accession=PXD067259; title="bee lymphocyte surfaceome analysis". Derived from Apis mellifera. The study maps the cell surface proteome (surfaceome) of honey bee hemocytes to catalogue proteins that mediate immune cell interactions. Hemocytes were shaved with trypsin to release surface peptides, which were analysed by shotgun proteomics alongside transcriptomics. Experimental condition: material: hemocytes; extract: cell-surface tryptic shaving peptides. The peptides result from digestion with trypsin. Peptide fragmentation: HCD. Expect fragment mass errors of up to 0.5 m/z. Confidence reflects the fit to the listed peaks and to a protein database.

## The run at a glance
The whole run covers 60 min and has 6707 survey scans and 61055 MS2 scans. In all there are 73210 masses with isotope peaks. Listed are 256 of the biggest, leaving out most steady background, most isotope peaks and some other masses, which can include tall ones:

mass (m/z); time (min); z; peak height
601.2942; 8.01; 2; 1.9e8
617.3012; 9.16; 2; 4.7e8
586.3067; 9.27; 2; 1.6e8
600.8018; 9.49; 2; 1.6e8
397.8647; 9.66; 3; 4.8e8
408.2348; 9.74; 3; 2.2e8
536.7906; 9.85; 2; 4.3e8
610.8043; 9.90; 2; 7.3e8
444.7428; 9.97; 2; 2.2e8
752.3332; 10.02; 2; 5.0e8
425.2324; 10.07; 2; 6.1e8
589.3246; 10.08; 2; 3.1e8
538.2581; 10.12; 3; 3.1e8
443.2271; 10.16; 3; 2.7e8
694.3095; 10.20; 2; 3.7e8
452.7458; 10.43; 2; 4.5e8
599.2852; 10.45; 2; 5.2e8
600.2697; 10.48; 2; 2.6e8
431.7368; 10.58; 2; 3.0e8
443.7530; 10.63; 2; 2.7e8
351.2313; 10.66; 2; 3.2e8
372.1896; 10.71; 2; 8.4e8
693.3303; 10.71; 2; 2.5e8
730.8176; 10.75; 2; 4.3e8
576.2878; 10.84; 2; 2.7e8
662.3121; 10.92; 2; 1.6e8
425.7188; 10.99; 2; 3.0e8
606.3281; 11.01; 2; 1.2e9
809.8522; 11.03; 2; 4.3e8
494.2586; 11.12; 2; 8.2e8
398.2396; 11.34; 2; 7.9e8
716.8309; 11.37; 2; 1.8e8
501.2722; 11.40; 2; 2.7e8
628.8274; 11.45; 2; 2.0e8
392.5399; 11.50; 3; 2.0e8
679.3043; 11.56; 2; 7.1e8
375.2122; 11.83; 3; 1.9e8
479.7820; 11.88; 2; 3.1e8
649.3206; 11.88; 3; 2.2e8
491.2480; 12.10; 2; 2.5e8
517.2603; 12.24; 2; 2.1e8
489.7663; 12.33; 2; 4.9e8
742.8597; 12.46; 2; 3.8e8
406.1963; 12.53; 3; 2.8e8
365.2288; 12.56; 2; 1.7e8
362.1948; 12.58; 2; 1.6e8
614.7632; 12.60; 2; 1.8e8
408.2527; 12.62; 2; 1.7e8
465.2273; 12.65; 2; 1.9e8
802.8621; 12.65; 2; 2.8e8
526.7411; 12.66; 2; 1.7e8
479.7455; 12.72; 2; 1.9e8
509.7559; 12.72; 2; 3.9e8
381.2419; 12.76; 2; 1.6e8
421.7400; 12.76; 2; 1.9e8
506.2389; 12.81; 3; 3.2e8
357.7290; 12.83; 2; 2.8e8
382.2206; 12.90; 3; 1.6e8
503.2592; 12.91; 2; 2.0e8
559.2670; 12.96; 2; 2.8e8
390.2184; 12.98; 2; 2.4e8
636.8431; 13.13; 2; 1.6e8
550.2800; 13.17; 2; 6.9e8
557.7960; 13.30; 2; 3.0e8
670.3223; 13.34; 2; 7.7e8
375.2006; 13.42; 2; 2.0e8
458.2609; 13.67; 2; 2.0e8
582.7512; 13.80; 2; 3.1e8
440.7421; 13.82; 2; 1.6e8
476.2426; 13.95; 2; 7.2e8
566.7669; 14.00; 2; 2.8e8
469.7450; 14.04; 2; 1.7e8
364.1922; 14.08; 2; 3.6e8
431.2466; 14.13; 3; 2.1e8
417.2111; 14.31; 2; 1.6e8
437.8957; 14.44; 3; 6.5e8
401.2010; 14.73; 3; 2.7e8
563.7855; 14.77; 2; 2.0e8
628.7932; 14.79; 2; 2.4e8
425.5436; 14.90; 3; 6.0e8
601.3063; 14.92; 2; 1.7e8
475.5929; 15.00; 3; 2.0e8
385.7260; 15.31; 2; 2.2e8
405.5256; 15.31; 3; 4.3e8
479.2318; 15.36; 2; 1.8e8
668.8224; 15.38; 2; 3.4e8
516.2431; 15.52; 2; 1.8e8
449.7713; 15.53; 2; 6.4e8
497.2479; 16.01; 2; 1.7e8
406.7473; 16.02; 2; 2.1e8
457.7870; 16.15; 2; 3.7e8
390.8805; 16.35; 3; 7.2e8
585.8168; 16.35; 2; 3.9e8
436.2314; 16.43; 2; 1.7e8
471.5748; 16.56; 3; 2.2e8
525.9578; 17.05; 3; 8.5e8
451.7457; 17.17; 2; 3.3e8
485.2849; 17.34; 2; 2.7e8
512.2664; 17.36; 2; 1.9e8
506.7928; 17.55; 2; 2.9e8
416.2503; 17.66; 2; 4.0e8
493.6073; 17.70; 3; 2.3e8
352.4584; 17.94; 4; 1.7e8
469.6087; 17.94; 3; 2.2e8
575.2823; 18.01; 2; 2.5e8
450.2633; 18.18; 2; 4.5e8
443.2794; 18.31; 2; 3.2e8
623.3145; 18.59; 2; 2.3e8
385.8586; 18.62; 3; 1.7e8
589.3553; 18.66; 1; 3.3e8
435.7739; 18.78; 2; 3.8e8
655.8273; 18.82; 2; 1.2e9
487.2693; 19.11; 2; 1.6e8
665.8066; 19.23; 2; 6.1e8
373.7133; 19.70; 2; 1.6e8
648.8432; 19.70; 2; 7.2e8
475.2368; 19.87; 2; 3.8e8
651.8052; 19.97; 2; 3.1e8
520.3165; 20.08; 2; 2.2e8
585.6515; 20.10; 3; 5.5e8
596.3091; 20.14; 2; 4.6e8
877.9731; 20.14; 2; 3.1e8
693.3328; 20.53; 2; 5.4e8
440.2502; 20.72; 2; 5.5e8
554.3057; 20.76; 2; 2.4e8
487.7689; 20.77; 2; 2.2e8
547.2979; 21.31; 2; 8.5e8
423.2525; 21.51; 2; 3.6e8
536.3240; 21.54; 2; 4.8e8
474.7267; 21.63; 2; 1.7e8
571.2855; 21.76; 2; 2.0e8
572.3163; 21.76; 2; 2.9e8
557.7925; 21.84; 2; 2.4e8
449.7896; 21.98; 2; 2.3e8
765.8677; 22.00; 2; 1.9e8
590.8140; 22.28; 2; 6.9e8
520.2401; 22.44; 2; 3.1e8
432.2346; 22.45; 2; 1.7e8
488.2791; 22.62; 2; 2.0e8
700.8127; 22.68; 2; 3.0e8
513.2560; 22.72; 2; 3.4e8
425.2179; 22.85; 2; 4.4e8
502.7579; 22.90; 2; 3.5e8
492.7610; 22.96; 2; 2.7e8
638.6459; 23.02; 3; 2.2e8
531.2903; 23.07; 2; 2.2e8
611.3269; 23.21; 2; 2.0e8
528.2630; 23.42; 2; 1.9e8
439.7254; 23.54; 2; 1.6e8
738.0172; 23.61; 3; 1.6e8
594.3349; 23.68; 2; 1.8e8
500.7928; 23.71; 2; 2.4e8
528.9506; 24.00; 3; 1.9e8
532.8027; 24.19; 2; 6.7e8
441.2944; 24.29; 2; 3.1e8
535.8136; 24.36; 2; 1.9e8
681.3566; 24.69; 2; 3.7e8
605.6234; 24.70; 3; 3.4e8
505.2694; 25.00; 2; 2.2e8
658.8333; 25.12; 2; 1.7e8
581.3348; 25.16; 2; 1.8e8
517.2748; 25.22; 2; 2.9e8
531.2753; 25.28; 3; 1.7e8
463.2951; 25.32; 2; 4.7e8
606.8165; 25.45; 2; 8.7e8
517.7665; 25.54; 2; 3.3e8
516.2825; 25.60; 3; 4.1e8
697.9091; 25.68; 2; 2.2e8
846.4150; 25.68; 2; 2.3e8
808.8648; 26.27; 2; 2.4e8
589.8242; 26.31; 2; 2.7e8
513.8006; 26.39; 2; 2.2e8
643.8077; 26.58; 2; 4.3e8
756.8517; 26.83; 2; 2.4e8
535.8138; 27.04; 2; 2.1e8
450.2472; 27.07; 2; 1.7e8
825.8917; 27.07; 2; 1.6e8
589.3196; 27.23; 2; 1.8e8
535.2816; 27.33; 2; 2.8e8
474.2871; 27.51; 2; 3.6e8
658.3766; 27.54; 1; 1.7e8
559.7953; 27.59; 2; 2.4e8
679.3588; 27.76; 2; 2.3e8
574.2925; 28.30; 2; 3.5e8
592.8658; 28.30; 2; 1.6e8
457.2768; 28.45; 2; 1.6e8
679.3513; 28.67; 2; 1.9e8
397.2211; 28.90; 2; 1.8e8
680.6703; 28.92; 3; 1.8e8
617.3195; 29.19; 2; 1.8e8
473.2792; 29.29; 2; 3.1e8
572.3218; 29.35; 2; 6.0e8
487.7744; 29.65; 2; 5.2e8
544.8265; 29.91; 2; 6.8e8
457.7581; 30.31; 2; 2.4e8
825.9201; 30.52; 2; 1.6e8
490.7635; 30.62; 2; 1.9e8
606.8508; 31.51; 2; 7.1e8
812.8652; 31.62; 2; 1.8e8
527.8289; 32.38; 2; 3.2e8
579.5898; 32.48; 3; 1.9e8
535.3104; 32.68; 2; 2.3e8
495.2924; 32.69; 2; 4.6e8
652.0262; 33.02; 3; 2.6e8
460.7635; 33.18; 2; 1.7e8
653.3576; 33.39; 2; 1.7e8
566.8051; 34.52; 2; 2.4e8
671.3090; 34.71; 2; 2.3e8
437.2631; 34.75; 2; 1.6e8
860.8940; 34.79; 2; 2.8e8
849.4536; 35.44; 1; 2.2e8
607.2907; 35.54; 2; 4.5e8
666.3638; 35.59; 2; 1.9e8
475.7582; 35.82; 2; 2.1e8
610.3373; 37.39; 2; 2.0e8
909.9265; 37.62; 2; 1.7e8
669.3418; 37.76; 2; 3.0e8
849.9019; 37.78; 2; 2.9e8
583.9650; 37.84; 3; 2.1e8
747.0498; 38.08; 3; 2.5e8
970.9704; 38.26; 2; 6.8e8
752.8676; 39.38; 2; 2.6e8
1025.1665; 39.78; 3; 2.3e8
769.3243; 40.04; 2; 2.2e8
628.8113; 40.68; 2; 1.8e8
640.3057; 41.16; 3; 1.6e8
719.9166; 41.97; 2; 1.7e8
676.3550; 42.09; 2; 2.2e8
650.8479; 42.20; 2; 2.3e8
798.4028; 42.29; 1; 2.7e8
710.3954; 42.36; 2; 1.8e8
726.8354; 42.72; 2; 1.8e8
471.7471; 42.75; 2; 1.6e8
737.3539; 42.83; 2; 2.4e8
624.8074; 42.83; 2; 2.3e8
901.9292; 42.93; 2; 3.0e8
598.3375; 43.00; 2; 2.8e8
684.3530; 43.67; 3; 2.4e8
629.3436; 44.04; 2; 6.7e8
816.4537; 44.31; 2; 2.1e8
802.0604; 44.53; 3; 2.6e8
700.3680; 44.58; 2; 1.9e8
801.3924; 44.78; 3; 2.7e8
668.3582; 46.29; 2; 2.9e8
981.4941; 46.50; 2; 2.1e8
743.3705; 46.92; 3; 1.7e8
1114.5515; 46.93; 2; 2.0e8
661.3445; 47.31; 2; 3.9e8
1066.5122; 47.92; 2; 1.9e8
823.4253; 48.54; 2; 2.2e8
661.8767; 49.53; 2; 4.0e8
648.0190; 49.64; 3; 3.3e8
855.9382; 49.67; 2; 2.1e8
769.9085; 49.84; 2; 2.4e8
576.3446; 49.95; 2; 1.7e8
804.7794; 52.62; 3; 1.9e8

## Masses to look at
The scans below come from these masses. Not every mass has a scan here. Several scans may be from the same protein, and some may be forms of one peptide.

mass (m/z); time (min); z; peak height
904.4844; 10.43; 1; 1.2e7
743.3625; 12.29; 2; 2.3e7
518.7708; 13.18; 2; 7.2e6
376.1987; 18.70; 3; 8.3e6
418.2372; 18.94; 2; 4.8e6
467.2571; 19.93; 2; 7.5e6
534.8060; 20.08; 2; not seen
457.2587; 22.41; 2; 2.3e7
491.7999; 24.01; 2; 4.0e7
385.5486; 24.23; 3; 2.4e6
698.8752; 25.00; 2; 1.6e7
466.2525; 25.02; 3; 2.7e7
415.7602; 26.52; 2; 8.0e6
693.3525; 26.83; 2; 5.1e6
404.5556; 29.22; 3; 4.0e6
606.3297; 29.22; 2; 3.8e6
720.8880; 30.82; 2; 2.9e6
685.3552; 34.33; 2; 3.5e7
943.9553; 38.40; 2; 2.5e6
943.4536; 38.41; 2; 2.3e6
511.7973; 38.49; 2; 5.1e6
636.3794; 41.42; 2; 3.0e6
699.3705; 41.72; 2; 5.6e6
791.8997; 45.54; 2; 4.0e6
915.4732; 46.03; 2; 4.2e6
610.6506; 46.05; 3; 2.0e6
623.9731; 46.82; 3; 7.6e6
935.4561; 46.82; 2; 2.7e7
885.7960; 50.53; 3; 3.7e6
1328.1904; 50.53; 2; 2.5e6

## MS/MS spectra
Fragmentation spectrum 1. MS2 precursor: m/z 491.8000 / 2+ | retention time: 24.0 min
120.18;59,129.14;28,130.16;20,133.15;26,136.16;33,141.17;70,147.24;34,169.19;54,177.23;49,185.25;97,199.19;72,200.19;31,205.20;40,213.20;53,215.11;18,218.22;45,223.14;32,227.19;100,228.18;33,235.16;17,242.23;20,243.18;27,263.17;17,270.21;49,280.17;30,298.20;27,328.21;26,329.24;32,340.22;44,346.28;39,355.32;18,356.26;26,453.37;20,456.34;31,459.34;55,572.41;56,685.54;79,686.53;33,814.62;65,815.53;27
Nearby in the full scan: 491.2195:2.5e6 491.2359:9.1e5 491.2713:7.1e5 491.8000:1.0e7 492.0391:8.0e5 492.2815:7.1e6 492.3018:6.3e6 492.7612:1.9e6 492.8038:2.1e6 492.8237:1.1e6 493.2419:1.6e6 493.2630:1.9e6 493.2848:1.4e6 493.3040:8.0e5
Plausible peptides:
#1 APELLLQAK (confidence 0.99)
Source protein: Cyclin-dependent kinase 10 (LOC409462, A0A7M7R3N6)
Peaks accounted for:
m/z 129.14: y1-H2O
m/z 141.17: a2
m/z 147.24: y1
m/z 169.19: b2
m/z 218.22: y2
m/z 270.21: a3
m/z 280.17: b3-H2O
m/z 298.20: b3
m/z 328.21: y3-H2O
m/z 346.28: y3
m/z 456.34: y8(2+)
m/z 459.34: y4
m/z 572.41: y5
m/z 685.54: y6
m/z 686.53: y6 M+1
m/z 814.62: y7
m/z 815.53: y7 M+1

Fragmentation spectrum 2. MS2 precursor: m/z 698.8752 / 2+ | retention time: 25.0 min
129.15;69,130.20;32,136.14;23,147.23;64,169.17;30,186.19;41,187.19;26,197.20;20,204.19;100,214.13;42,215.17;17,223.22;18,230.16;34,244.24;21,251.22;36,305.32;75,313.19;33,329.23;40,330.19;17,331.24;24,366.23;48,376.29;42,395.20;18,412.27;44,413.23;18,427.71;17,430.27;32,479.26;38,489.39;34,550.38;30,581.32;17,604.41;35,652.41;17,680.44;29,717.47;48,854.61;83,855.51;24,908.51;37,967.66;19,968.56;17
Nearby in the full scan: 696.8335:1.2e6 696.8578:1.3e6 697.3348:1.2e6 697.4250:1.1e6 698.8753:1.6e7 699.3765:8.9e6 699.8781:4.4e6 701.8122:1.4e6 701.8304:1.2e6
Plausible peptides:
#1 VNDTIHLDIATGK (confidence 0.99)
Source protein: 40S ribosomal protein S4 (550651, A0A7M7RA30)
Peaks accounted for:
m/z 129.15: y1-H2O
m/z 147.23: y1
m/z 186.19: a2
m/z 197.20: b2-NH3
m/z 204.19: y2
m/z 214.13: b2
m/z 305.32: y3
m/z 329.23: b3
m/z 376.29: y4
m/z 412.27: b4-H2O
m/z 427.71: y8(2+)
m/z 430.27: b4
m/z 489.39: y5
m/z 604.41: y6
m/z 652.41: a6
m/z 680.44: b6
m/z 717.47: y7
m/z 854.61: y8
m/z 855.51: y8 M+1
m/z 908.51: b8
m/z 967.66: y9

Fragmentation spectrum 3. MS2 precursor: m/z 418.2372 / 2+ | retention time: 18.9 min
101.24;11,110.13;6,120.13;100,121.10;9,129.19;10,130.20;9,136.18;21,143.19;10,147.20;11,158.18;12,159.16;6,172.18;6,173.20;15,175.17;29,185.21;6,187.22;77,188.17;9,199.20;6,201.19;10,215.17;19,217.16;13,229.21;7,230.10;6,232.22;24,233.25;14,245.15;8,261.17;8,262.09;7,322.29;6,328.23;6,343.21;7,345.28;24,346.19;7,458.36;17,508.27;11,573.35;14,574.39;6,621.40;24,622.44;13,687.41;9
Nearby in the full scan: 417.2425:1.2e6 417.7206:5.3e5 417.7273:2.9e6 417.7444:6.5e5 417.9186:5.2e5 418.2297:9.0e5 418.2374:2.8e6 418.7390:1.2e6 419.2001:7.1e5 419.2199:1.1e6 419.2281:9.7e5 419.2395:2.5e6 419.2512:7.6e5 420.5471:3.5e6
Plausible peptides:
#1 TILFEGR (confidence 0.85)
#2 DVIYAVR (confidence 0.05)
Another sequence also explains some of the peaks.
Source protein: Ribosome biogenesis protein BRX1 homolog (LOC724203, A0A7M7FXJ5)
Peaks accounted for, taking the likeliest candidate:
m/z 120.13: Imm-F
m/z 158.18: y1-NH3
m/z 175.17: y1
m/z 187.22: a2
m/z 215.17: b2
m/z 232.22: y2
m/z 328.23: b3
m/z 343.21: y3-H2O
m/z 508.27: y4
m/z 621.40: y5
m/z 622.44: y5 M+1

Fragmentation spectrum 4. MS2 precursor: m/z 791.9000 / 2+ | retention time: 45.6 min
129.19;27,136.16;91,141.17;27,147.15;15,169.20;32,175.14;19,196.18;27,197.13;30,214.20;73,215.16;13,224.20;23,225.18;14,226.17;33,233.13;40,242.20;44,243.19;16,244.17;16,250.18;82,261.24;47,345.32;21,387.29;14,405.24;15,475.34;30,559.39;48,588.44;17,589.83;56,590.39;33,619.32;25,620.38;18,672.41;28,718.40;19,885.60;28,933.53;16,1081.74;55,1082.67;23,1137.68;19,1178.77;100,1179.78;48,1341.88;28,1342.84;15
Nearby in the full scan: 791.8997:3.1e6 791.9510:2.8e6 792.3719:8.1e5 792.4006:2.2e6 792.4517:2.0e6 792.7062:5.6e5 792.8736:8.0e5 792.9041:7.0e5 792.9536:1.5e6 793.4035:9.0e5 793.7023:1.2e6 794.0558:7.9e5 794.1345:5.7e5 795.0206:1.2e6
Plausible peptides:
#1 NYPAGFMDVITINK (confidence 0.90)
Source protein: 40S ribosomal protein S4 (550651, A0A7M7RA30)
Peaks accounted for:
m/z 129.19: y1-H2O
m/z 136.16: Imm-Y
m/z 147.15: y1
m/z 244.17: y2-NH3
m/z 250.18: a2
m/z 261.24: y2
m/z 475.34: y4
m/z 588.44: y5
m/z 933.53: y8
m/z 1137.68: y10

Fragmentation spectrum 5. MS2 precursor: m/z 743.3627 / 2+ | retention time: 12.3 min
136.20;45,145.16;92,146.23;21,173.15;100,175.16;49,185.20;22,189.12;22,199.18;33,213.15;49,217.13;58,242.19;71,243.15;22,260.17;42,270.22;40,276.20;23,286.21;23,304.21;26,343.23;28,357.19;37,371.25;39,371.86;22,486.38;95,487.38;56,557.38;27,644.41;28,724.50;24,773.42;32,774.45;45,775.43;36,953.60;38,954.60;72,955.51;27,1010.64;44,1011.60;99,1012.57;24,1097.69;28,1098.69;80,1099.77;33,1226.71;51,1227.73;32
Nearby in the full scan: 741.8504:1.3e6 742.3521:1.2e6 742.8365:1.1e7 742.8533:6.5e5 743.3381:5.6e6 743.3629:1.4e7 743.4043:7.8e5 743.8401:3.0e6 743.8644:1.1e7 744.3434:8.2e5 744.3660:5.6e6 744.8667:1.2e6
Plausible peptides:
#1 TASESGPDPSAPITR (confidence 0.99)
Source protein: Cyclin-dependent kinase 10 (LOC409462, A0A7M7R3N6)
Peaks accounted for:
m/z 145.16: a2
m/z 173.15: b2
m/z 175.16: y1
m/z 242.19: b3-H2O
m/z 260.17: b3
m/z 276.20: y2
m/z 371.25: b4-H2O or y7(2+)
m/z 486.38: y4
m/z 557.38: y5
m/z 644.41: y6
m/z 724.50: y7-NH3
m/z 953.60: y9
m/z 1010.64: y10
m/z 1097.69: y11
m/z 1226.71: y12
m/z 1227.73: y12 M+1

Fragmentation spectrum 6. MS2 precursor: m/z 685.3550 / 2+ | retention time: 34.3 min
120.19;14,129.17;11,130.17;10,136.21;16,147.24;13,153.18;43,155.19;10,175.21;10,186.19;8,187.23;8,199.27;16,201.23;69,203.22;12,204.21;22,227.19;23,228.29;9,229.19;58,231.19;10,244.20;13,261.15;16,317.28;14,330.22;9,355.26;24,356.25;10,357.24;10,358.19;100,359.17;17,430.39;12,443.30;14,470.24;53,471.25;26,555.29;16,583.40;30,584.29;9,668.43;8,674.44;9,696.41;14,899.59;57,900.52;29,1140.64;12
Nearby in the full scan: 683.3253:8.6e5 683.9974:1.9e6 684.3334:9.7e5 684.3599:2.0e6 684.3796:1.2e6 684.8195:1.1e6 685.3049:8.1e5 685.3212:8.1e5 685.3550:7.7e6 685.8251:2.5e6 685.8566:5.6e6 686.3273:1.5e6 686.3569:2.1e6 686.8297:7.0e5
Plausible peptides:
#1 PMEIPEQDILGK (confidence 0.99)
Source protein: Cyclin-dependent kinase 10 (LOC409462, A0A7M7R3N6)
Peaks accounted for:
m/z 129.17: y1-H2O
m/z 147.24: y1
m/z 186.19: y2-H2O
m/z 201.23: a2
m/z 204.21: y2
m/z 229.19: b2
m/z 317.28: y3
m/z 330.22: a3
m/z 358.19: b3
m/z 359.17: b3 M+1
m/z 430.39: y4
m/z 443.30: a4
m/z 899.59: y8
m/z 900.52: y8 M+1

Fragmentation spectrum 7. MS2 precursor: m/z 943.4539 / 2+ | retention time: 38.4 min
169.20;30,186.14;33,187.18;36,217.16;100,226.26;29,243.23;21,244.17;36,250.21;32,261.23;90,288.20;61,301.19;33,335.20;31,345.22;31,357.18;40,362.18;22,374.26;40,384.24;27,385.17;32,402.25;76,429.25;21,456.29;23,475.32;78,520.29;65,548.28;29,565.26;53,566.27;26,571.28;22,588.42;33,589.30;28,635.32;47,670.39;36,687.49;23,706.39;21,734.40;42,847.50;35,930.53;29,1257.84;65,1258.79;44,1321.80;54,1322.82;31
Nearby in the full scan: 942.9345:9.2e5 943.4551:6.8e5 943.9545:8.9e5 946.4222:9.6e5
Compared with scan 4, the neutral mass is about 303.11 Da heavier. Recurring here: that scan's y2, y4 and y5.
Plausible peptides:
#1 TDANYPAGFM(+15.99)DVITINK (confidence 0.99)
Source protein: 40S ribosomal protein S4 (550651, A0A7M7RA30)
Peaks accounted for:
m/z 217.16: b2
m/z 243.23: y2-H2O
m/z 261.23: y2
m/z 288.20: b3
m/z 374.26: y3
m/z 384.24: b4-H2O
m/z 385.17: b4-NH3
m/z 402.25: b4
m/z 475.32: y4
m/z 548.28: b5-NH3
m/z 565.26: b5
m/z 566.27: b5 M+1
m/z 588.42: y5
m/z 687.49: y6
m/z 1321.80: y12
m/z 1322.82: y12 M+1

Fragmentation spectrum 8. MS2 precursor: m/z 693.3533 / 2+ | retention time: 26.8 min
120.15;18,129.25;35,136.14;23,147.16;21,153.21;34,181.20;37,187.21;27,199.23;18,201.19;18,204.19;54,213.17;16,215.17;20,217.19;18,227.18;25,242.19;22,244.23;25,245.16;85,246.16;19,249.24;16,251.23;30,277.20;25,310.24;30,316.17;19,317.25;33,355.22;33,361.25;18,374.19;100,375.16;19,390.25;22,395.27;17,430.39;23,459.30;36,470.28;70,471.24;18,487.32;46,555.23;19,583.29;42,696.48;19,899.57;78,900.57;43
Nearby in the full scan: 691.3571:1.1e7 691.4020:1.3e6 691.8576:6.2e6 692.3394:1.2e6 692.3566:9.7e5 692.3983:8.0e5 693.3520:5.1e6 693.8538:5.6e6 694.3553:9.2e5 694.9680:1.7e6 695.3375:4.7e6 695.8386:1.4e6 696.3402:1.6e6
Compared with scan 6, the neutral mass is about 16.00 Da heavier. Shared peaks include that scan's y1, y2, y3, y4 and y8. Shifted by that mass: scan 6's b2 to 245.16, b3 to 374.19.
Plausible peptides:
#1 PM(+15.99)EIPEQDILGK (confidence 0.99)
Source protein: Cyclin-dependent kinase 10 (LOC409462, A0A7M7R3N6)
Peaks accounted for:
m/z 129.25: y1-H2O
m/z 147.16: y1
m/z 187.21: y2-NH3
m/z 204.19: y2
m/z 217.19: a2
m/z 227.18: b2-H2O
m/z 245.16: b2
m/z 317.25: y3
m/z 374.19: b3
m/z 375.16: b3 M+1
m/z 430.39: y4
m/z 459.30: a4
m/z 487.32: b4
m/z 899.57: y8
m/z 900.57: y8 M+1

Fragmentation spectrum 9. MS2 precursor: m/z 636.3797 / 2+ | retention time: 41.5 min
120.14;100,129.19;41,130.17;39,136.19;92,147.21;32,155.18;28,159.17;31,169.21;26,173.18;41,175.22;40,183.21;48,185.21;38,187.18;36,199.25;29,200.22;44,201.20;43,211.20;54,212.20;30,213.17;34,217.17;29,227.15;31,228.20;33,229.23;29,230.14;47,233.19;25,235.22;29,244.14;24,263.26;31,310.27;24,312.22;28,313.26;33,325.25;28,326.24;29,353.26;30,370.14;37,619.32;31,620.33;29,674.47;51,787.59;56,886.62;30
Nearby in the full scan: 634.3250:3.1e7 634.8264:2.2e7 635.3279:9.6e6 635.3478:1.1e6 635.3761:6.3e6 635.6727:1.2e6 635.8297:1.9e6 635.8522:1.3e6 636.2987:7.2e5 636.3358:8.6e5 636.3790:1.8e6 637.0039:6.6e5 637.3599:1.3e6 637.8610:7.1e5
Plausible peptides: unassigned

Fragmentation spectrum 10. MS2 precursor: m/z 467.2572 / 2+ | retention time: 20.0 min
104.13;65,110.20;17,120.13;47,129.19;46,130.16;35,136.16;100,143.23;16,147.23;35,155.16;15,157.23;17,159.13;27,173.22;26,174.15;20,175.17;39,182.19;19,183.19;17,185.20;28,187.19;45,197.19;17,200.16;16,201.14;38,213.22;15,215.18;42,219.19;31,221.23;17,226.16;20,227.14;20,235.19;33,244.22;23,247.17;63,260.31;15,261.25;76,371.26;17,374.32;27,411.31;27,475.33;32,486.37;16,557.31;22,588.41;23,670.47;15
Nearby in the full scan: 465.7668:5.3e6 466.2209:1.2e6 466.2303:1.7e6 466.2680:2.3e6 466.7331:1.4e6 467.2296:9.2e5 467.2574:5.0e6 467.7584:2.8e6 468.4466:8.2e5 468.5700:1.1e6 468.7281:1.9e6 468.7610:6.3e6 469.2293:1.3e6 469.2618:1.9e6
Against scan 4, the neutral mass is about 649.29 Da lighter. The peaks in common include that scan's y1, y2, y4 and y5.
Plausible peptides:
#1 MDVITINK (confidence 0.99)
Source protein: 40S ribosomal protein S4 (550651, A0A7M7RA30)
Peaks accounted for:
m/z 129.19: y1-H2O
m/z 147.23: y1
m/z 219.19: a2
m/z 244.22: y2-NH3
m/z 247.17: b2
m/z 261.25: y2
m/z 374.32: y3
m/z 475.33: y4
m/z 588.41: y5
m/z 670.47: y6-NH3

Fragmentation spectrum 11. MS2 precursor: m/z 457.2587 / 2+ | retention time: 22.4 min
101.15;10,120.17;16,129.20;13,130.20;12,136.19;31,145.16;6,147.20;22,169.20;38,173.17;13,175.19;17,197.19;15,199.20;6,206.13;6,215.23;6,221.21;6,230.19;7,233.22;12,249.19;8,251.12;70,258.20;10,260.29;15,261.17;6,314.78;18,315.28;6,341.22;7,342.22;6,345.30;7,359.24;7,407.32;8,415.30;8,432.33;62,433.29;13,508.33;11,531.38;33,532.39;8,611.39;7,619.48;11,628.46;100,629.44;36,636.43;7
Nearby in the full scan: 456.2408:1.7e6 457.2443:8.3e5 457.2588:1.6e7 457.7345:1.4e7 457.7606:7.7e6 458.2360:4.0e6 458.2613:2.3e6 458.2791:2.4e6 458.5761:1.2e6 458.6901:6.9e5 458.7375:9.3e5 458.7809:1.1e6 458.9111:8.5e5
Plausible peptides:
#1 DGLPVSGLR (confidence 0.95)
Source protein: Cyclin-dependent kinase 10 (LOC409462, A0A7M7R3N6)
Peaks accounted for:
m/z 145.16: a2
m/z 173.17: b2
m/z 175.19: y1
m/z 258.20: a3
m/z 314.78: y6(2+)
m/z 345.30: y3
m/z 415.30: y4-NH3
m/z 432.33: y4
m/z 433.29: y4 M+1
m/z 531.38: y5
m/z 532.39: y5 M+1
m/z 611.39: y6-NH3
m/z 628.46: y6
m/z 629.44: y6 M+1

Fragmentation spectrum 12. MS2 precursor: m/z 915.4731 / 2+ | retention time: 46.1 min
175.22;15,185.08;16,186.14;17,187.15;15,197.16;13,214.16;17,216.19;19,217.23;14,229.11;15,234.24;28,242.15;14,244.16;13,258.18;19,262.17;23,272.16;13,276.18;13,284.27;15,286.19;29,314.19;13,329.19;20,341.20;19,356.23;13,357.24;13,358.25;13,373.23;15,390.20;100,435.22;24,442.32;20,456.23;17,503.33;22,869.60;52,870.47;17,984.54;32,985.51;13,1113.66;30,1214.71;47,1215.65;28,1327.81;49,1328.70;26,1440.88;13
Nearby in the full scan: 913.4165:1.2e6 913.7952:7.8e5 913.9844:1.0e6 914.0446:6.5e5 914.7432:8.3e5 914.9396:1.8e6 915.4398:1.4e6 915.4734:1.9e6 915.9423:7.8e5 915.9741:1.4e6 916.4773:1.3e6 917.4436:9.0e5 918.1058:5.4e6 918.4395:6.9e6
Plausible peptides:
#1 NFQILTEDGGLAEIGPR (confidence 0.99)
Source protein: Ribosome biogenesis protein BRX1 homolog (LOC724203, A0A7M7FXJ5)
Peaks accounted for:
m/z 175.22: y1
m/z 234.24: a2
m/z 244.16: b2-H2O
m/z 262.17: b2
m/z 272.16: y2
m/z 329.19: y3
m/z 373.23: b3-NH3
m/z 390.20: b3
m/z 435.22: y9(2+)
m/z 442.32: y4
m/z 503.33: b4
m/z 869.60: y9
m/z 870.47: y9 M+1
m/z 984.54: y10
m/z 985.51: y10 M+1
m/z 1113.66: y11
m/z 1214.71: y12
m/z 1215.65: y12 M+1
m/z 1327.81: y13
m/z 1328.70: y13 M+1
m/z 1440.88: y14

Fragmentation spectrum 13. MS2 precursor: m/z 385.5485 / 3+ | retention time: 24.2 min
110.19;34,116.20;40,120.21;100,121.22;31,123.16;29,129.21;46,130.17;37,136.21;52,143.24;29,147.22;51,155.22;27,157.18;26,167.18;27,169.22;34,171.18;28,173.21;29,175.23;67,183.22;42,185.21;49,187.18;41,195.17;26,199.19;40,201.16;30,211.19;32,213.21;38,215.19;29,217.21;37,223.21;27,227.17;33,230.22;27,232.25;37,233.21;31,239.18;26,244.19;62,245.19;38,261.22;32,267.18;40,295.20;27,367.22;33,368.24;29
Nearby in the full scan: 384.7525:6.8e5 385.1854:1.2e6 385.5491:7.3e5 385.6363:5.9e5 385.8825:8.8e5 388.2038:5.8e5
Plausible peptides: not identified

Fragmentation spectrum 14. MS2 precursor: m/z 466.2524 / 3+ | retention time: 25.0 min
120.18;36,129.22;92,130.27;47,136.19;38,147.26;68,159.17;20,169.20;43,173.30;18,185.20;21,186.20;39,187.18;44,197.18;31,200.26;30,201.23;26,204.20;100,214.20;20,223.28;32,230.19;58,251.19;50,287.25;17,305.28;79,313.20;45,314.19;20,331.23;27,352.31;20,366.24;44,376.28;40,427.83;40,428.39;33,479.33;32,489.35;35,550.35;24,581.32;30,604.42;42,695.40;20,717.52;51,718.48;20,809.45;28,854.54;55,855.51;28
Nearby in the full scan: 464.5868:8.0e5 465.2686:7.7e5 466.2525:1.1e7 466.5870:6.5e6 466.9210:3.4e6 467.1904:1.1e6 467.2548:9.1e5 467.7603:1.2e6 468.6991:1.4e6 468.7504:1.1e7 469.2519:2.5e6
The same neutral mass as scan 2, at another charge and at about the same time. Shared peaks include that scan's y2, y3, y4, y5, y6, y7, y8 and y8(2+).
Plausible peptides:
#1 VNDTIHLDIATGK (confidence 0.99)
Source protein: 40S ribosomal protein S4 (550651, A0A7M7RA30)
Peaks accounted for:
m/z 129.22: y1-H2O
m/z 147.26: y1
m/z 186.20: a2 or y2-H2O
m/z 197.18: b2-NH3
m/z 204.20: y2
m/z 214.20: b2
m/z 287.25: y3-H2O
m/z 305.28: y3
m/z 376.28: y4
m/z 427.83: y8(2+)
m/z 489.35: y5
m/z 604.42: y6
m/z 717.52: y7
m/z 718.48: y7 M+1
m/z 854.54: y8
m/z 855.51: y8 M+1

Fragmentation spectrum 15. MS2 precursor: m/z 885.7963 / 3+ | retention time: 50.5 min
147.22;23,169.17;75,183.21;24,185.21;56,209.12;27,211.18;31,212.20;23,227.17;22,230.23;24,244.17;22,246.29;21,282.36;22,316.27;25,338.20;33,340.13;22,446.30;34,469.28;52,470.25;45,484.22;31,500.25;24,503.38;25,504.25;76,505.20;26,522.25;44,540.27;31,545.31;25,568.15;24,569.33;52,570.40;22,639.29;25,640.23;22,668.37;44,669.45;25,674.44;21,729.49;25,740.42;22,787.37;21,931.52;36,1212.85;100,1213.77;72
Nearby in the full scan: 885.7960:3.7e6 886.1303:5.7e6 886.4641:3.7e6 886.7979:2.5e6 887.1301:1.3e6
Plausible peptides:
#1 EPETTVTDQTNNLPAISDLLGSLVK (confidence 0.90)
Source protein: Cyclin-dependent kinase 10 (LOC409462, A0A7M7R3N6)
Peaks accounted for:
m/z 147.22: y1
m/z 209.12: b2-H2O
m/z 227.17: b2
m/z 246.29: y2
m/z 338.20: b3-H2O
m/z 446.30: y4
m/z 503.38: y5
m/z 540.27: b5-H2O
m/z 639.29: b6-H2O
m/z 729.49: y7
m/z 740.42: b7-H2O
m/z 931.52: y9
m/z 1212.85: y12
m/z 1213.77: y12 M+1

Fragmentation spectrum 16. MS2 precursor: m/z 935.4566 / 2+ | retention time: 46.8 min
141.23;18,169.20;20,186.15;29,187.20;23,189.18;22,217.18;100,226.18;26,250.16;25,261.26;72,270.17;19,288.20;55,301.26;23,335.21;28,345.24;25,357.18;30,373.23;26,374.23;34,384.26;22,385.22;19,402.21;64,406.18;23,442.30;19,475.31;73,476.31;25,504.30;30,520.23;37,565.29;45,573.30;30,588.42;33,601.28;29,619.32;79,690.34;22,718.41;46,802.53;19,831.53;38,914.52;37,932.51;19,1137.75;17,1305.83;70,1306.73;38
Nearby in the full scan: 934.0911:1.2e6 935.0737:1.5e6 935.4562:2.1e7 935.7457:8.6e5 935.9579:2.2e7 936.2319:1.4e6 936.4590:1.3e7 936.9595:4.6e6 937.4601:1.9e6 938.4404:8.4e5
Against scan 7, the neutral mass is about 15.99 Da lighter. Shared peaks include scan 7's b2, b3, b4, b5, y2, y3, y4 and y5. Shifted by that mass: that scan's y12 to 1305.83.
Plausible peptides:
#1 TDANYPAGFMDVITINK (confidence 0.99)
Source protein: 40S ribosomal protein S4 (550651, A0A7M7RA30)
Peaks accounted for:
m/z 189.18: a2
m/z 217.18: b2
m/z 261.26: y2
m/z 270.17: b3-H2O
m/z 288.20: b3
m/z 374.23: y3
m/z 384.26: b4-H2O
m/z 402.21: b4
m/z 475.31: y4
m/z 476.31: y4 M+1
m/z 565.29: b5
m/z 588.42: y5
m/z 802.53: y7
m/z 1137.75: y10
m/z 1305.83: y12
m/z 1306.73: y12 M+1

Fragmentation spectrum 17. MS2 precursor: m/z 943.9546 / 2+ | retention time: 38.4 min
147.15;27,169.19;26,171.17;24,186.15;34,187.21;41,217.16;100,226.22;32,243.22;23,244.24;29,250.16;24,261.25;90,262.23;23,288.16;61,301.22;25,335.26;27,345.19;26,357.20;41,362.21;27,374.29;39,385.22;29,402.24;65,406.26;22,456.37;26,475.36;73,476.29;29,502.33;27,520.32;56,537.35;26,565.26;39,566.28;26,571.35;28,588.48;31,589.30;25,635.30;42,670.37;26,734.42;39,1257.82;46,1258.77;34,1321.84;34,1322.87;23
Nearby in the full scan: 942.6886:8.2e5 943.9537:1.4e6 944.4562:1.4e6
Plausible peptides:
#1 TDANYPAGFM(+15.99)DVITINK with an M+1 precursor (confidence 0.99)
Source protein: 40S ribosomal protein S4 (550651, A0A7M7RA30)
Peaks accounted for:
m/z 147.15: y1
m/z 217.16: b2
m/z 243.22: y2-H2O
m/z 244.24: y2-NH3
m/z 261.25: y2
m/z 288.16: b3
m/z 374.29: y3
m/z 385.22: b4-NH3
m/z 402.24: b4
m/z 475.36: y4
m/z 476.29: y4 M+1
m/z 537.35: a5
m/z 565.26: b5
m/z 571.35: y5-NH3
m/z 588.48: y5
m/z 1321.84: y12
m/z 1322.87: y12 M+1

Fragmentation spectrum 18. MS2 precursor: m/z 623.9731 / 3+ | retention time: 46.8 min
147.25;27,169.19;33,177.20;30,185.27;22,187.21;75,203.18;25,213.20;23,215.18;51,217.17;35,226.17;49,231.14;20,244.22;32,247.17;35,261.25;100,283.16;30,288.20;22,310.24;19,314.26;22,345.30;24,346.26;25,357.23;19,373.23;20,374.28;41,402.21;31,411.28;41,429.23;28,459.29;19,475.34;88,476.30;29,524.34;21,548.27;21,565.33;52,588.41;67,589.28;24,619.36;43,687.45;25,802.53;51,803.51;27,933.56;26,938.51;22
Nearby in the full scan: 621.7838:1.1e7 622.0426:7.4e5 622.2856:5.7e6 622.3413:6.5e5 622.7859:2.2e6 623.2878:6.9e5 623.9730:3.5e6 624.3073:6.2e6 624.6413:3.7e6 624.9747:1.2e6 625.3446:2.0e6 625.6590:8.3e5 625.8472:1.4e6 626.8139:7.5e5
Same neutral mass as scan 16, at another charge and at about the same time. Shared peaks include scan 16's b3, b4, b5, y2, y3, y4, y5 and y7.
Plausible peptides:
#1 TDANYPAGFMDVITINK (confidence 0.99)
Source protein: 40S ribosomal protein S4 (550651, A0A7M7RA30)
Peaks accounted for:
m/z 147.25: y1
m/z 217.17: b2
m/z 244.22: y2-NH3
m/z 261.25: y2
m/z 283.16: b5(2+)
m/z 288.20: b3
m/z 357.23: y3-NH3
m/z 374.28: y3
m/z 402.21: b4
m/z 475.34: y4
m/z 476.30: y4 M+1
m/z 548.27: b5-NH3
m/z 565.33: b5
m/z 588.41: y5
m/z 589.28: y5 M+1
m/z 687.45: y6
m/z 802.53: y7
m/z 803.51: y7 M+1
m/z 933.56: y8

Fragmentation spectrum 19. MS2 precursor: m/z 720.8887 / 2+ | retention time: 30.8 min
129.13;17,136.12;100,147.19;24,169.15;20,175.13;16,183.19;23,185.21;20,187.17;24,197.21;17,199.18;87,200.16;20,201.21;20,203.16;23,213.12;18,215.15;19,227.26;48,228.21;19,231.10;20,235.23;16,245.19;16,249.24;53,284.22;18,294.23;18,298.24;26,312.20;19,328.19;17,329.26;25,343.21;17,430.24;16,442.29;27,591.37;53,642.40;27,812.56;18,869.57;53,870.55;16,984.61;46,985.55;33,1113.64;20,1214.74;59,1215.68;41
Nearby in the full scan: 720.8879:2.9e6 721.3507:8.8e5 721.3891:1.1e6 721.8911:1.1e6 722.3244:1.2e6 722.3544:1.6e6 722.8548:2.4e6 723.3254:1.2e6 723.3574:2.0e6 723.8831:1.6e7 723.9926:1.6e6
Relative to scan 12, the neutral mass is about 389.17 Da lighter. The peaks in common include scan 12's y1, y3, y4, y9, y10, y11 and y12.
Plausible peptides:
#1 ILTEDGGLAEIGPR (confidence 0.99)
Source protein: Ribosome biogenesis protein BRX1 homolog (LOC724203, A0A7M7FXJ5)
Peaks accounted for:
m/z 175.13: y1
m/z 199.18: a2
m/z 227.26: b2
m/z 312.20: y3-NH3
m/z 328.19: b3
m/z 329.26: y3
m/z 442.29: y4
m/z 642.40: y6
m/z 812.56: y8
m/z 869.57: y9
m/z 870.55: b9
m/z 984.61: y10
m/z 985.55: y10 M+1
m/z 1113.64: y11
m/z 1214.74: y12
m/z 1215.68: y12 M+1

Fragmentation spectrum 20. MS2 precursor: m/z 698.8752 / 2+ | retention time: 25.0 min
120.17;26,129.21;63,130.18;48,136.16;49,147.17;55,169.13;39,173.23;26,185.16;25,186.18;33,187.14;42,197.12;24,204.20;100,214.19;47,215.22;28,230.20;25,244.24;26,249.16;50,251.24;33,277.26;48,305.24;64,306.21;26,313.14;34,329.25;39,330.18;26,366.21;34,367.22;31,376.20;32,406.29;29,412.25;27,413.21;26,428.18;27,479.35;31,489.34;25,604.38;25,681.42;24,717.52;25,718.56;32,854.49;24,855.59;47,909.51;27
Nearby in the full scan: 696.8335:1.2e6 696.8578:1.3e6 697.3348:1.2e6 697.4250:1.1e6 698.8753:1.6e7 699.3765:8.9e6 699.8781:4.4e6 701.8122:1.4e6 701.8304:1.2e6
The same precursor as scan 2 and at about the same time. The peaks in common include scan 2's y1, y2, y3, y4, y5, y6, y7 and y8.
Plausible peptides:
#1 VNDTIHLDIATGK (confidence 0.99)
Source protein: 40S ribosomal protein S4 (550651, A0A7M7RA30)
Peaks accounted for:
m/z 129.21: y1-H2O
m/z 147.17: y1
m/z 186.18: a2
m/z 197.12: b2-NH3
m/z 204.20: y2
m/z 214.19: b2
m/z 305.24: y3
m/z 329.25: b3
m/z 376.20: y4
m/z 412.25: b4-H2O
m/z 489.34: y5
m/z 604.38: y6
m/z 717.52: y7
m/z 854.49: y8

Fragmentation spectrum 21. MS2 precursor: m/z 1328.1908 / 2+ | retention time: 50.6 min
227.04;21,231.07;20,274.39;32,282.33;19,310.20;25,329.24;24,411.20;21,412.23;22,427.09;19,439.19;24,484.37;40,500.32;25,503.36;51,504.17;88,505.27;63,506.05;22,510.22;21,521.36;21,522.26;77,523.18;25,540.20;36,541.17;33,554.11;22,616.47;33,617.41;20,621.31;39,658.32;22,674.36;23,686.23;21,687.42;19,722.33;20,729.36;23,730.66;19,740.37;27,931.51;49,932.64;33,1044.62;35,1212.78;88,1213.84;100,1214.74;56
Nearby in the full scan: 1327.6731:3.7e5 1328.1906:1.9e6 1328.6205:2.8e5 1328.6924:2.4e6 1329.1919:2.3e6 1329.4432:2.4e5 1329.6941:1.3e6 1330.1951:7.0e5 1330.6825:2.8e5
Same neutral mass as scan 15, at another charge and at about the same time. Shared peaks include scan 15's b2, y5, y7, y9 and y12.
Plausible peptides:
#1 EPETTVTDQTNNLPAISDLLGSLVK (confidence 0.90)
Source protein: Cyclin-dependent kinase 10 (LOC409462, A0A7M7R3N6)
Peaks accounted for:
m/z 227.04: b2
m/z 439.19: b4-H2O
m/z 503.36: y5
m/z 540.20: b5-H2O
m/z 616.47: y6
m/z 729.36: y7
m/z 740.37: b7-H2O
m/z 931.51: y9
m/z 932.64: y9 M+1
m/z 1044.62: y10
m/z 1212.78: y12

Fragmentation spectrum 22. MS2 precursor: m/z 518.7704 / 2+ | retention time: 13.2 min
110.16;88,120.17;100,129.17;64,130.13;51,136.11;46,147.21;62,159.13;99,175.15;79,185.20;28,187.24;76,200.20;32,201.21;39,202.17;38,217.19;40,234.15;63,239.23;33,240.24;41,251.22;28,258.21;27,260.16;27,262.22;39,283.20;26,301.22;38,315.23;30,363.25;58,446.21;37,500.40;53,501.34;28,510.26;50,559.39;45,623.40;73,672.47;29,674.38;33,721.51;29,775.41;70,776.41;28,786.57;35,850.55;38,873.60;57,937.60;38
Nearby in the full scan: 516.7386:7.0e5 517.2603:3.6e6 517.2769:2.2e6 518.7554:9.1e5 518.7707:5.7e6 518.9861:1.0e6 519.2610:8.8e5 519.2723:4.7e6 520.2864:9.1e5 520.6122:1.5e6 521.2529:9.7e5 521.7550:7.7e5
Plausible peptides:
#1 VSNLLM(+15.99)TDK (confidence 0.99)
Source protein: Cyclin-dependent kinase 10 (LOC409462, A0A7M7R3N6)
Peaks accounted for:
m/z 129.17: y1-H2O
m/z 147.21: y1
m/z 159.13: a2
m/z 187.24: b2
m/z 262.22: y2
m/z 283.20: b3-H2O
m/z 301.22: b3
m/z 363.25: y3
m/z 510.26: y4
m/z 623.40: y5
m/z 674.38: b6
m/z 775.41: b7
m/z 776.41: b7 M+1
m/z 850.55: y7
m/z 937.60: y8

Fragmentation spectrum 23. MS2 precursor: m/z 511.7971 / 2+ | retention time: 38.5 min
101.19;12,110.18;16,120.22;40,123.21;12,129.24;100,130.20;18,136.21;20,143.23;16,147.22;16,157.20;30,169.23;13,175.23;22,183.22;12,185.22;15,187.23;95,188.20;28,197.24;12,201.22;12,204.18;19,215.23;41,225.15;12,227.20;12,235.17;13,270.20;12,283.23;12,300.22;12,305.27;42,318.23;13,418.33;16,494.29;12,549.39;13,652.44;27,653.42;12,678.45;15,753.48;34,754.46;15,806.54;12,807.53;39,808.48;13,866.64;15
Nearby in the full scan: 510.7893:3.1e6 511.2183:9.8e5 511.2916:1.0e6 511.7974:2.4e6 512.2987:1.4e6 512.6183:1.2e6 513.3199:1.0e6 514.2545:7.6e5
Plausible peptides:
#1 GVLTSFLTGK (confidence 0.99)
Source protein: Cyclin-dependent kinase 10 (LOC409462, A0A7M7R3N6)
Peaks accounted for:
m/z 120.22: Imm-F
m/z 129.24: a2
m/z 147.22: y1
m/z 157.20: b2
m/z 204.18: y2
m/z 270.20: b3
m/z 283.23: y5(2+)
m/z 305.27: y3
m/z 418.33: y4
m/z 652.44: y6
m/z 653.42: y6 M+1
m/z 753.48: y7
m/z 754.46: y7 M+1
m/z 866.64: y8

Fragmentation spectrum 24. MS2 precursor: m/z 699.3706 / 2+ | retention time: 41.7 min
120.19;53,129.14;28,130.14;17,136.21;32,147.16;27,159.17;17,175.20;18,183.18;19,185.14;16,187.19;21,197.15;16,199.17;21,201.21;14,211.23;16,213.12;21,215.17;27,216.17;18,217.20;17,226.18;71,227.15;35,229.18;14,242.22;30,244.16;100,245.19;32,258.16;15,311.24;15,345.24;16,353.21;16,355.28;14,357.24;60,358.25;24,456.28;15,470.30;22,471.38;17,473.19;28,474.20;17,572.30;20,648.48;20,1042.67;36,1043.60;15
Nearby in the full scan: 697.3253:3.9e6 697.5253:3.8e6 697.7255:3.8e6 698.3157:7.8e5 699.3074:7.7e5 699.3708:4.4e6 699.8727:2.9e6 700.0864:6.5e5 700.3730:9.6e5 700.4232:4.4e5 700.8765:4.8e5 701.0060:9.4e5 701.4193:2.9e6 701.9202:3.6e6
Plausible peptides:
#1 ENIPDMEVLPLK (confidence 0.90)
Source protein: Ribosome biogenesis protein BRX1 homolog (LOC724203, A0A7M7FXJ5)
Peaks accounted for:
m/z 129.14: y1-H2O
m/z 147.16: y1
m/z 226.18: b2-H2O
m/z 242.22: y2-H2O
m/z 244.16: b2
m/z 357.24: b3 or y3
m/z 470.30: y4

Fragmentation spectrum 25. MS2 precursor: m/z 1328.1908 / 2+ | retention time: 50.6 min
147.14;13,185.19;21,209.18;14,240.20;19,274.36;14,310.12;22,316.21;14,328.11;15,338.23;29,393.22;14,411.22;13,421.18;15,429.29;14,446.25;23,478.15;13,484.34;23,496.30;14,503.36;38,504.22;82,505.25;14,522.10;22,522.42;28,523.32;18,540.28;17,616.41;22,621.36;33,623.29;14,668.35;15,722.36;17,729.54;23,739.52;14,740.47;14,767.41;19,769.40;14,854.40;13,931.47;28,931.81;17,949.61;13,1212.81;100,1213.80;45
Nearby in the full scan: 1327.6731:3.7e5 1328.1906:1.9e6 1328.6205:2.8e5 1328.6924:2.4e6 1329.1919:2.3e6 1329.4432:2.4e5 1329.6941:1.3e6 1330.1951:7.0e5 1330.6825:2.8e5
Same precursor as scan 21 and at about the same time. The peaks in common include scan 21's y5, y6, y7, y9 and y12.
Plausible peptides:
#1 EPETTVTDQTNNLPAISDLLGSLVK (confidence 0.90)
Source protein: Cyclin-dependent kinase 10 (LOC409462, A0A7M7R3N6)
Peaks accounted for:
m/z 147.14: y1
m/z 209.18: b2-H2O
m/z 328.11: a3
m/z 338.23: b3-H2O
m/z 429.29: a4 or y4-NH3
m/z 446.25: y4
m/z 503.36: y5
m/z 540.28: b5-H2O
m/z 616.41: y6
m/z 729.54: y7
m/z 931.47: y9
m/z 949.61: y18(2+)
m/z 1212.81: y12
m/z 1213.80: y12 M+1

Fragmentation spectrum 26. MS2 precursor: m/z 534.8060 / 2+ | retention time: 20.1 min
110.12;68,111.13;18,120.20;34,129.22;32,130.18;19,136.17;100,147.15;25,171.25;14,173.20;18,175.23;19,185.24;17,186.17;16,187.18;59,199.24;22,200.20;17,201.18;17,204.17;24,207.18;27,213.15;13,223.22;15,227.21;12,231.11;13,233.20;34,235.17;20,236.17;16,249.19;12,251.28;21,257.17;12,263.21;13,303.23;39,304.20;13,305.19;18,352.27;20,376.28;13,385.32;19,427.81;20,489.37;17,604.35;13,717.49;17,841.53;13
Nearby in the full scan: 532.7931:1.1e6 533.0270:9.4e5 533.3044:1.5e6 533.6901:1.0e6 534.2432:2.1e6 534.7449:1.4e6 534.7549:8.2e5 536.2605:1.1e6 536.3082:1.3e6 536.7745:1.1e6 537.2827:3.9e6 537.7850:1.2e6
Against scan 14, the neutral mass is about 328.14 Da lighter. The peaks in common include that scan's y1, y2, y3, y4, y5, y6, y7 and y8(2+).
Plausible peptides:
#1 TIHLDIATGK (confidence 0.99)
Source protein: 40S ribosomal protein S4 (550651, A0A7M7RA30)
Peaks accounted for:
m/z 110.12: Imm-H
m/z 129.22: y1-H2O
m/z 147.15: y1
m/z 187.18: a2
m/z 204.17: y2
m/z 305.19: y3
m/z 352.27: b3
m/z 376.28: y4
m/z 427.81: y8(2+)
m/z 489.37: y5
m/z 604.35: y6
m/z 717.49: y7

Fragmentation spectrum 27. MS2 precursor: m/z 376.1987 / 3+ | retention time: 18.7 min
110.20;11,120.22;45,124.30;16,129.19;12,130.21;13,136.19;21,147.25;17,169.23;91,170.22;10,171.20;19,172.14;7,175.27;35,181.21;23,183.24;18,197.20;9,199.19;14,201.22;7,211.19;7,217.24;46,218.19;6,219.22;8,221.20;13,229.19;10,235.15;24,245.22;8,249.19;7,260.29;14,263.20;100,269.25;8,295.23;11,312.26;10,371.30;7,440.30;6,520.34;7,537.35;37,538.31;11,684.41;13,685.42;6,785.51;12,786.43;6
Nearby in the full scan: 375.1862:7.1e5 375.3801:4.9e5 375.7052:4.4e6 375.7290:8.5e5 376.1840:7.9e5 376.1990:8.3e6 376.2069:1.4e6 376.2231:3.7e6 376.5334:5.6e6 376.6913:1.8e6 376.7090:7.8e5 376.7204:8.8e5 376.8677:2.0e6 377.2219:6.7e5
Plausible peptides:
#1 LMPTFPQHR (confidence 0.99)
Source protein: Cyclin-dependent kinase 10 (LOC409462, A0A7M7R3N6)
Peaks accounted for:
m/z 110.20: Imm-H
m/z 120.22: Imm-F
m/z 175.27: y1
m/z 217.24: a2
m/z 229.19: y5(3+)
m/z 245.22: b2
m/z 269.25: y4(2+)
m/z 295.23: y2-NH3 or y7(3+)
m/z 312.26: y2
m/z 440.30: y3
m/z 520.34: y4-NH3
m/z 537.35: y4
m/z 538.31: y4 M+1
m/z 684.41: y5
m/z 685.42: y5 M+1
m/z 785.51: y6
m/z 786.43: y6 M+1

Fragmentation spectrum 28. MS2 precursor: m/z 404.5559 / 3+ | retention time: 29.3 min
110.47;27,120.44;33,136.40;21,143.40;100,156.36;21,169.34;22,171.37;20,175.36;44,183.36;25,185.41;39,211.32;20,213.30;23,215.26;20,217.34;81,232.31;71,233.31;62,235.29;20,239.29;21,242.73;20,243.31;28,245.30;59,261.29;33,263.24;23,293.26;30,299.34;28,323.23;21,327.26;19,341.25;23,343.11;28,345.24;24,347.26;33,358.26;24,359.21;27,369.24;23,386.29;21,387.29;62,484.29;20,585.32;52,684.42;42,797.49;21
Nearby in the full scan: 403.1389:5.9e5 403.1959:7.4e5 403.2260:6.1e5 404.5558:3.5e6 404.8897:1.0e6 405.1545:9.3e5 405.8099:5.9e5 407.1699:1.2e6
Plausible peptides:
#1 GIPFLVTHDGR (confidence 0.99)
Source protein: 40S ribosomal protein S4 (550651, A0A7M7RA30)
Peaks accounted for:
m/z 175.36: y1
m/z 215.26: y2-NH3
m/z 232.31: y2
m/z 242.73: y4(2+)
m/z 293.26: y5(2+)
m/z 343.11: y6(2+)
m/z 347.26: y3
m/z 484.29: y4
m/z 585.32: y5
m/z 684.42: y6
m/z 797.49: y7

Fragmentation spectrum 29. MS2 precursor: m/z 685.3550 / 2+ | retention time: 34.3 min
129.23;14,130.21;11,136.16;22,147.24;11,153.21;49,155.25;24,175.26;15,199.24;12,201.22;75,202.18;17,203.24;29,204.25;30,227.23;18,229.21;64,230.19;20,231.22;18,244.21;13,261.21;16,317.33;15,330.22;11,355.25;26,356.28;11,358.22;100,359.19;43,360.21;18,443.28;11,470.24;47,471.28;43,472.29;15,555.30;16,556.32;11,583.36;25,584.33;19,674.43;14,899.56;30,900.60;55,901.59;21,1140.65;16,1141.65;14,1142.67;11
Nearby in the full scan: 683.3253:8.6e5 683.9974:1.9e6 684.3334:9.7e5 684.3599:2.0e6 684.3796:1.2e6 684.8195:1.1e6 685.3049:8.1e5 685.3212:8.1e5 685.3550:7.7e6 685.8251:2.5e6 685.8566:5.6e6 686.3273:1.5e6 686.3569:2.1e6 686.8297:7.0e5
Same precursor as scan 6 and at about the same time. Shared peaks include that scan's b2, b3, y1, y2, y3 and y8.
Plausible peptides:
#1 PMEIPEQDILGK (confidence 0.99)
Source protein: Cyclin-dependent kinase 10 (LOC409462, A0A7M7R3N6)
Peaks accounted for:
m/z 129.23: y1-H2O
m/z 147.24: y1
m/z 201.22: a2
m/z 204.25: y2
m/z 229.21: b2
m/z 317.33: y3
m/z 330.22: a3
m/z 358.22: b3
m/z 443.28: a4
m/z 899.56: y8
m/z 1141.65: y10
m/z 1142.67: y10 M+1

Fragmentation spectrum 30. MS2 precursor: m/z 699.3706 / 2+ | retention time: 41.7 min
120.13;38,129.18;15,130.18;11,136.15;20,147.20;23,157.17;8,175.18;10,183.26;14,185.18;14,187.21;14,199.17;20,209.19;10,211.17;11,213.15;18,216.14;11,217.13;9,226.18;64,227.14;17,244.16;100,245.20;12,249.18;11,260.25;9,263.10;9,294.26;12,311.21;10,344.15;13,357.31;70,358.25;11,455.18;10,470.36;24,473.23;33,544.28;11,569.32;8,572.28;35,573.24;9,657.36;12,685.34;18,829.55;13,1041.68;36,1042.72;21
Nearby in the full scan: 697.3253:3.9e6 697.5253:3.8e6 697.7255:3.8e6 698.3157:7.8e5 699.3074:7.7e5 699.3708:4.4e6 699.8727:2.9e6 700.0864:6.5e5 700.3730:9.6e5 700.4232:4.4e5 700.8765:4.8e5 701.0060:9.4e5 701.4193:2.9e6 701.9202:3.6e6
Same precursor as scan 24 and at about the same time. Shared peaks include that scan's b2, y1 and y4.
Plausible peptides:
#1 ENIPDMEVLPLK (confidence 0.99)
Source protein: Ribosome biogenesis protein BRX1 homolog (LOC724203, A0A7M7FXJ5)
Peaks accounted for:
m/z 129.18: y1-H2O
m/z 147.20: y1
m/z 216.14: a2
m/z 226.18: b2-H2O
m/z 244.16: b2
m/z 260.25: y2
m/z 357.31: y3
m/z 358.25: y3 M+1
m/z 470.36: y4
m/z 473.23: y8(2+)
m/z 569.32: b5
m/z 829.55: y7
m/z 1041.68: y9
m/z 1042.72: y9 M+1

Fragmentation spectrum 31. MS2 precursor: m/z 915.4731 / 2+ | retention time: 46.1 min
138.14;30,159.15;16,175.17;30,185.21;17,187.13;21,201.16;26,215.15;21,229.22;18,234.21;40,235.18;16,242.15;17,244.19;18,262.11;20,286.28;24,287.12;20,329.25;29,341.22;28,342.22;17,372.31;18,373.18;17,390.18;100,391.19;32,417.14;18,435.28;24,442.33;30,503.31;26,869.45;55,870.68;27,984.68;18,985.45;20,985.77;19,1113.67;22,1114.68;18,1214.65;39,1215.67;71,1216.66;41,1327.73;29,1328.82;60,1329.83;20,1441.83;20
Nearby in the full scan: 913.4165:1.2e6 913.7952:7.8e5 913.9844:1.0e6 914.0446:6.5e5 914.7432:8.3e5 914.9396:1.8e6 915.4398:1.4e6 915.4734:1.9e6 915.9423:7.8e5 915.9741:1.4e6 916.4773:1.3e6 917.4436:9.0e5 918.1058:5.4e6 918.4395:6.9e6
The same precursor as scan 12 and at about the same time. The peaks in common include scan 12's y3, y4, y9, y9(2+), y10, y11, y12 and y13.
Plausible peptides:
#1 NFQILTEDGGLAEIGPR (confidence 0.99)
Source protein: Ribosome biogenesis protein BRX1 homolog (LOC724203, A0A7M7FXJ5)
Peaks accounted for:
m/z 175.17: y1
m/z 234.21: a2
m/z 244.19: b2-H2O
m/z 262.11: b2
m/z 329.25: y3
m/z 372.31: b3-H2O
m/z 390.18: b3
m/z 391.19: b3 M+1
m/z 435.28: y9(2+)
m/z 442.33: y4
m/z 503.31: b4
m/z 869.45: y9
m/z 984.68: y10
m/z 1113.67: y11
m/z 1114.68: y11 M+1
m/z 1214.65: y12
m/z 1327.73: y13

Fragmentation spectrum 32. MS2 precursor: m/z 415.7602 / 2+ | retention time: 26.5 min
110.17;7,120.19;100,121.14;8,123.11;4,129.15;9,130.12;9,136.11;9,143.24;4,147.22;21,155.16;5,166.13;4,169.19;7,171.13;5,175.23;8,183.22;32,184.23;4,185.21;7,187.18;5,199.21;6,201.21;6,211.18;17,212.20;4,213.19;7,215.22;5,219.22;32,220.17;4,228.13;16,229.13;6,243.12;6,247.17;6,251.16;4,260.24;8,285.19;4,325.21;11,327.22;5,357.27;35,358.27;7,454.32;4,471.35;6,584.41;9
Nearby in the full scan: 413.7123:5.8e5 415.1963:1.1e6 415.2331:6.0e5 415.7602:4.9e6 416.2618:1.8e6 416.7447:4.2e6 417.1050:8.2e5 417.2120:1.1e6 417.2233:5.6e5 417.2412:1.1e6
Plausible peptides:
#1 FVLNPIK (confidence 0.99)
Source protein: Ribosome biogenesis protein BRX1 homolog (LOC724203, A0A7M7FXJ5)
Peaks accounted for:
m/z 129.15: y1-H2O
m/z 130.12: y1-NH3
m/z 147.22: y1
m/z 219.22: a2
m/z 247.17: b2
m/z 260.24: y2
m/z 357.27: y3
m/z 358.27: y3 M+1
m/z 454.32: y4-NH3
m/z 471.35: y4
m/z 584.41: y5

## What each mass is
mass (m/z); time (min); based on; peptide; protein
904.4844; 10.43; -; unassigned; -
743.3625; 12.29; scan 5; TASESGPDPSAPITR; Cyclin-dependent kinase 10 (A0A7M7R3N6)
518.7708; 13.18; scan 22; VSNLLM(+15.99)TDK; Cyclin-dependent kinase 10 (A0A7M7R3N6)
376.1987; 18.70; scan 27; LMPTFPQHR; Cyclin-dependent kinase 10 (A0A7M7R3N6)
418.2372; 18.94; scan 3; TILFEGR; Ribosome biogenesis protein BRX1 homolog (A0A7M7FXJ5)
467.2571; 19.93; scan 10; MDVITINK; 40S ribosomal protein S4 (A0A7M7RA30)
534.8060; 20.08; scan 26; TIHLDIATGK; 40S ribosomal protein S4 (A0A7M7RA30)
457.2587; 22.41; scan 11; DGLPVSGLR; Cyclin-dependent kinase 10 (A0A7M7R3N6)
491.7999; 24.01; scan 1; APELLLQAK; Cyclin-dependent kinase 10 (A0A7M7R3N6)
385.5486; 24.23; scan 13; unassigned; -
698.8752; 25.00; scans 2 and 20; VNDTIHLDIATGK; 40S ribosomal protein S4 (A0A7M7RA30)
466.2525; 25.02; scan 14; VNDTIHLDIATGK; 40S ribosomal protein S4 (A0A7M7RA30)
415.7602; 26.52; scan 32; FVLNPIK; Ribosome biogenesis protein BRX1 homolog (A0A7M7FXJ5)
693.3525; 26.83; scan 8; PM(+15.99)EIPEQDILGK; Cyclin-dependent kinase 10 (A0A7M7R3N6)
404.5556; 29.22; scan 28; GIPFLVTHDGR; 40S ribosomal protein S4 (A0A7M7RA30)
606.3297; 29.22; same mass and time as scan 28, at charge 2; GIPFLVTHDGR; 40S ribosomal protein S4 (A0A7M7RA30)
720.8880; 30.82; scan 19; ILTEDGGLAEIGPR; Ribosome biogenesis protein BRX1 homolog (A0A7M7FXJ5)
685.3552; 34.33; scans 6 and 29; PMEIPEQDILGK; Cyclin-dependent kinase 10 (A0A7M7R3N6)
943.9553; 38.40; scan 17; TDANYPAGFM(+15.99)DVITINK with an M+1 precursor; 40S ribosomal protein S4 (A0A7M7RA30)
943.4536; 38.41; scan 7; TDANYPAGFM(+15.99)DVITINK; 40S ribosomal protein S4 (A0A7M7RA30)
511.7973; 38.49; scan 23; GVLTSFLTGK; Cyclin-dependent kinase 10 (A0A7M7R3N6)
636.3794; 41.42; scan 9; unassigned; -
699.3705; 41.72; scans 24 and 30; ENIPDMEVLPLK; Ribosome biogenesis protein BRX1 homolog (A0A7M7FXJ5)
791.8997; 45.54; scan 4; NYPAGFMDVITINK; 40S ribosomal protein S4 (A0A7M7RA30)
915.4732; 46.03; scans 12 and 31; NFQILTEDGGLAEIGPR; Ribosome biogenesis protein BRX1 homolog (A0A7M7FXJ5)
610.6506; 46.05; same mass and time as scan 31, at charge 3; NFQILTEDGGLAEIGPR; Ribosome biogenesis protein BRX1 homolog (A0A7M7FXJ5)
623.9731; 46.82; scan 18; TDANYPAGFMDVITINK; 40S ribosomal protein S4 (A0A7M7RA30)
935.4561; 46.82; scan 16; TDANYPAGFMDVITINK; 40S ribosomal protein S4 (A0A7M7RA30)
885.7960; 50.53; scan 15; EPETTVTDQTNNLPAISDLLGSLVK; Cyclin-dependent kinase 10 (A0A7M7R3N6)
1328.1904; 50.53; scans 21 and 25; EPETTVTDQTNNLPAISDLLGSLVK; Cyclin-dependent kinase 10 (A0A7M7R3N6)

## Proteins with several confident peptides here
- Scans 1, 5, 6, 8, 11, 15, 21, 22, 23, 25, 27 and 29: 8 peptides of Cyclin-dependent kinase 10 (LOC409462, A0A7M7R3N6). These scans cover residues 22-36, 38-59, 104-112, 193-201, 233-241, 361-369 and 382-406 of its 411 residues.
- Scans 2, 4, 7, 10, 14, 16, 17, 18, 20, 26 and 28: 6 peptides of 40S ribosomal protein S4 (550651, A0A7M7RA30). These scans cover residues 78-94, 135-145 and 156-168 of its 262 residues.
- Scans 3, 12, 19, 24, 30, 31 and 32: 5 peptides of Ribosome biogenesis protein BRX1 homolog (LOC724203, A0A7M7FXJ5). These scans cover residues 17-28, 100-106 and 204-227 of its 344 residues.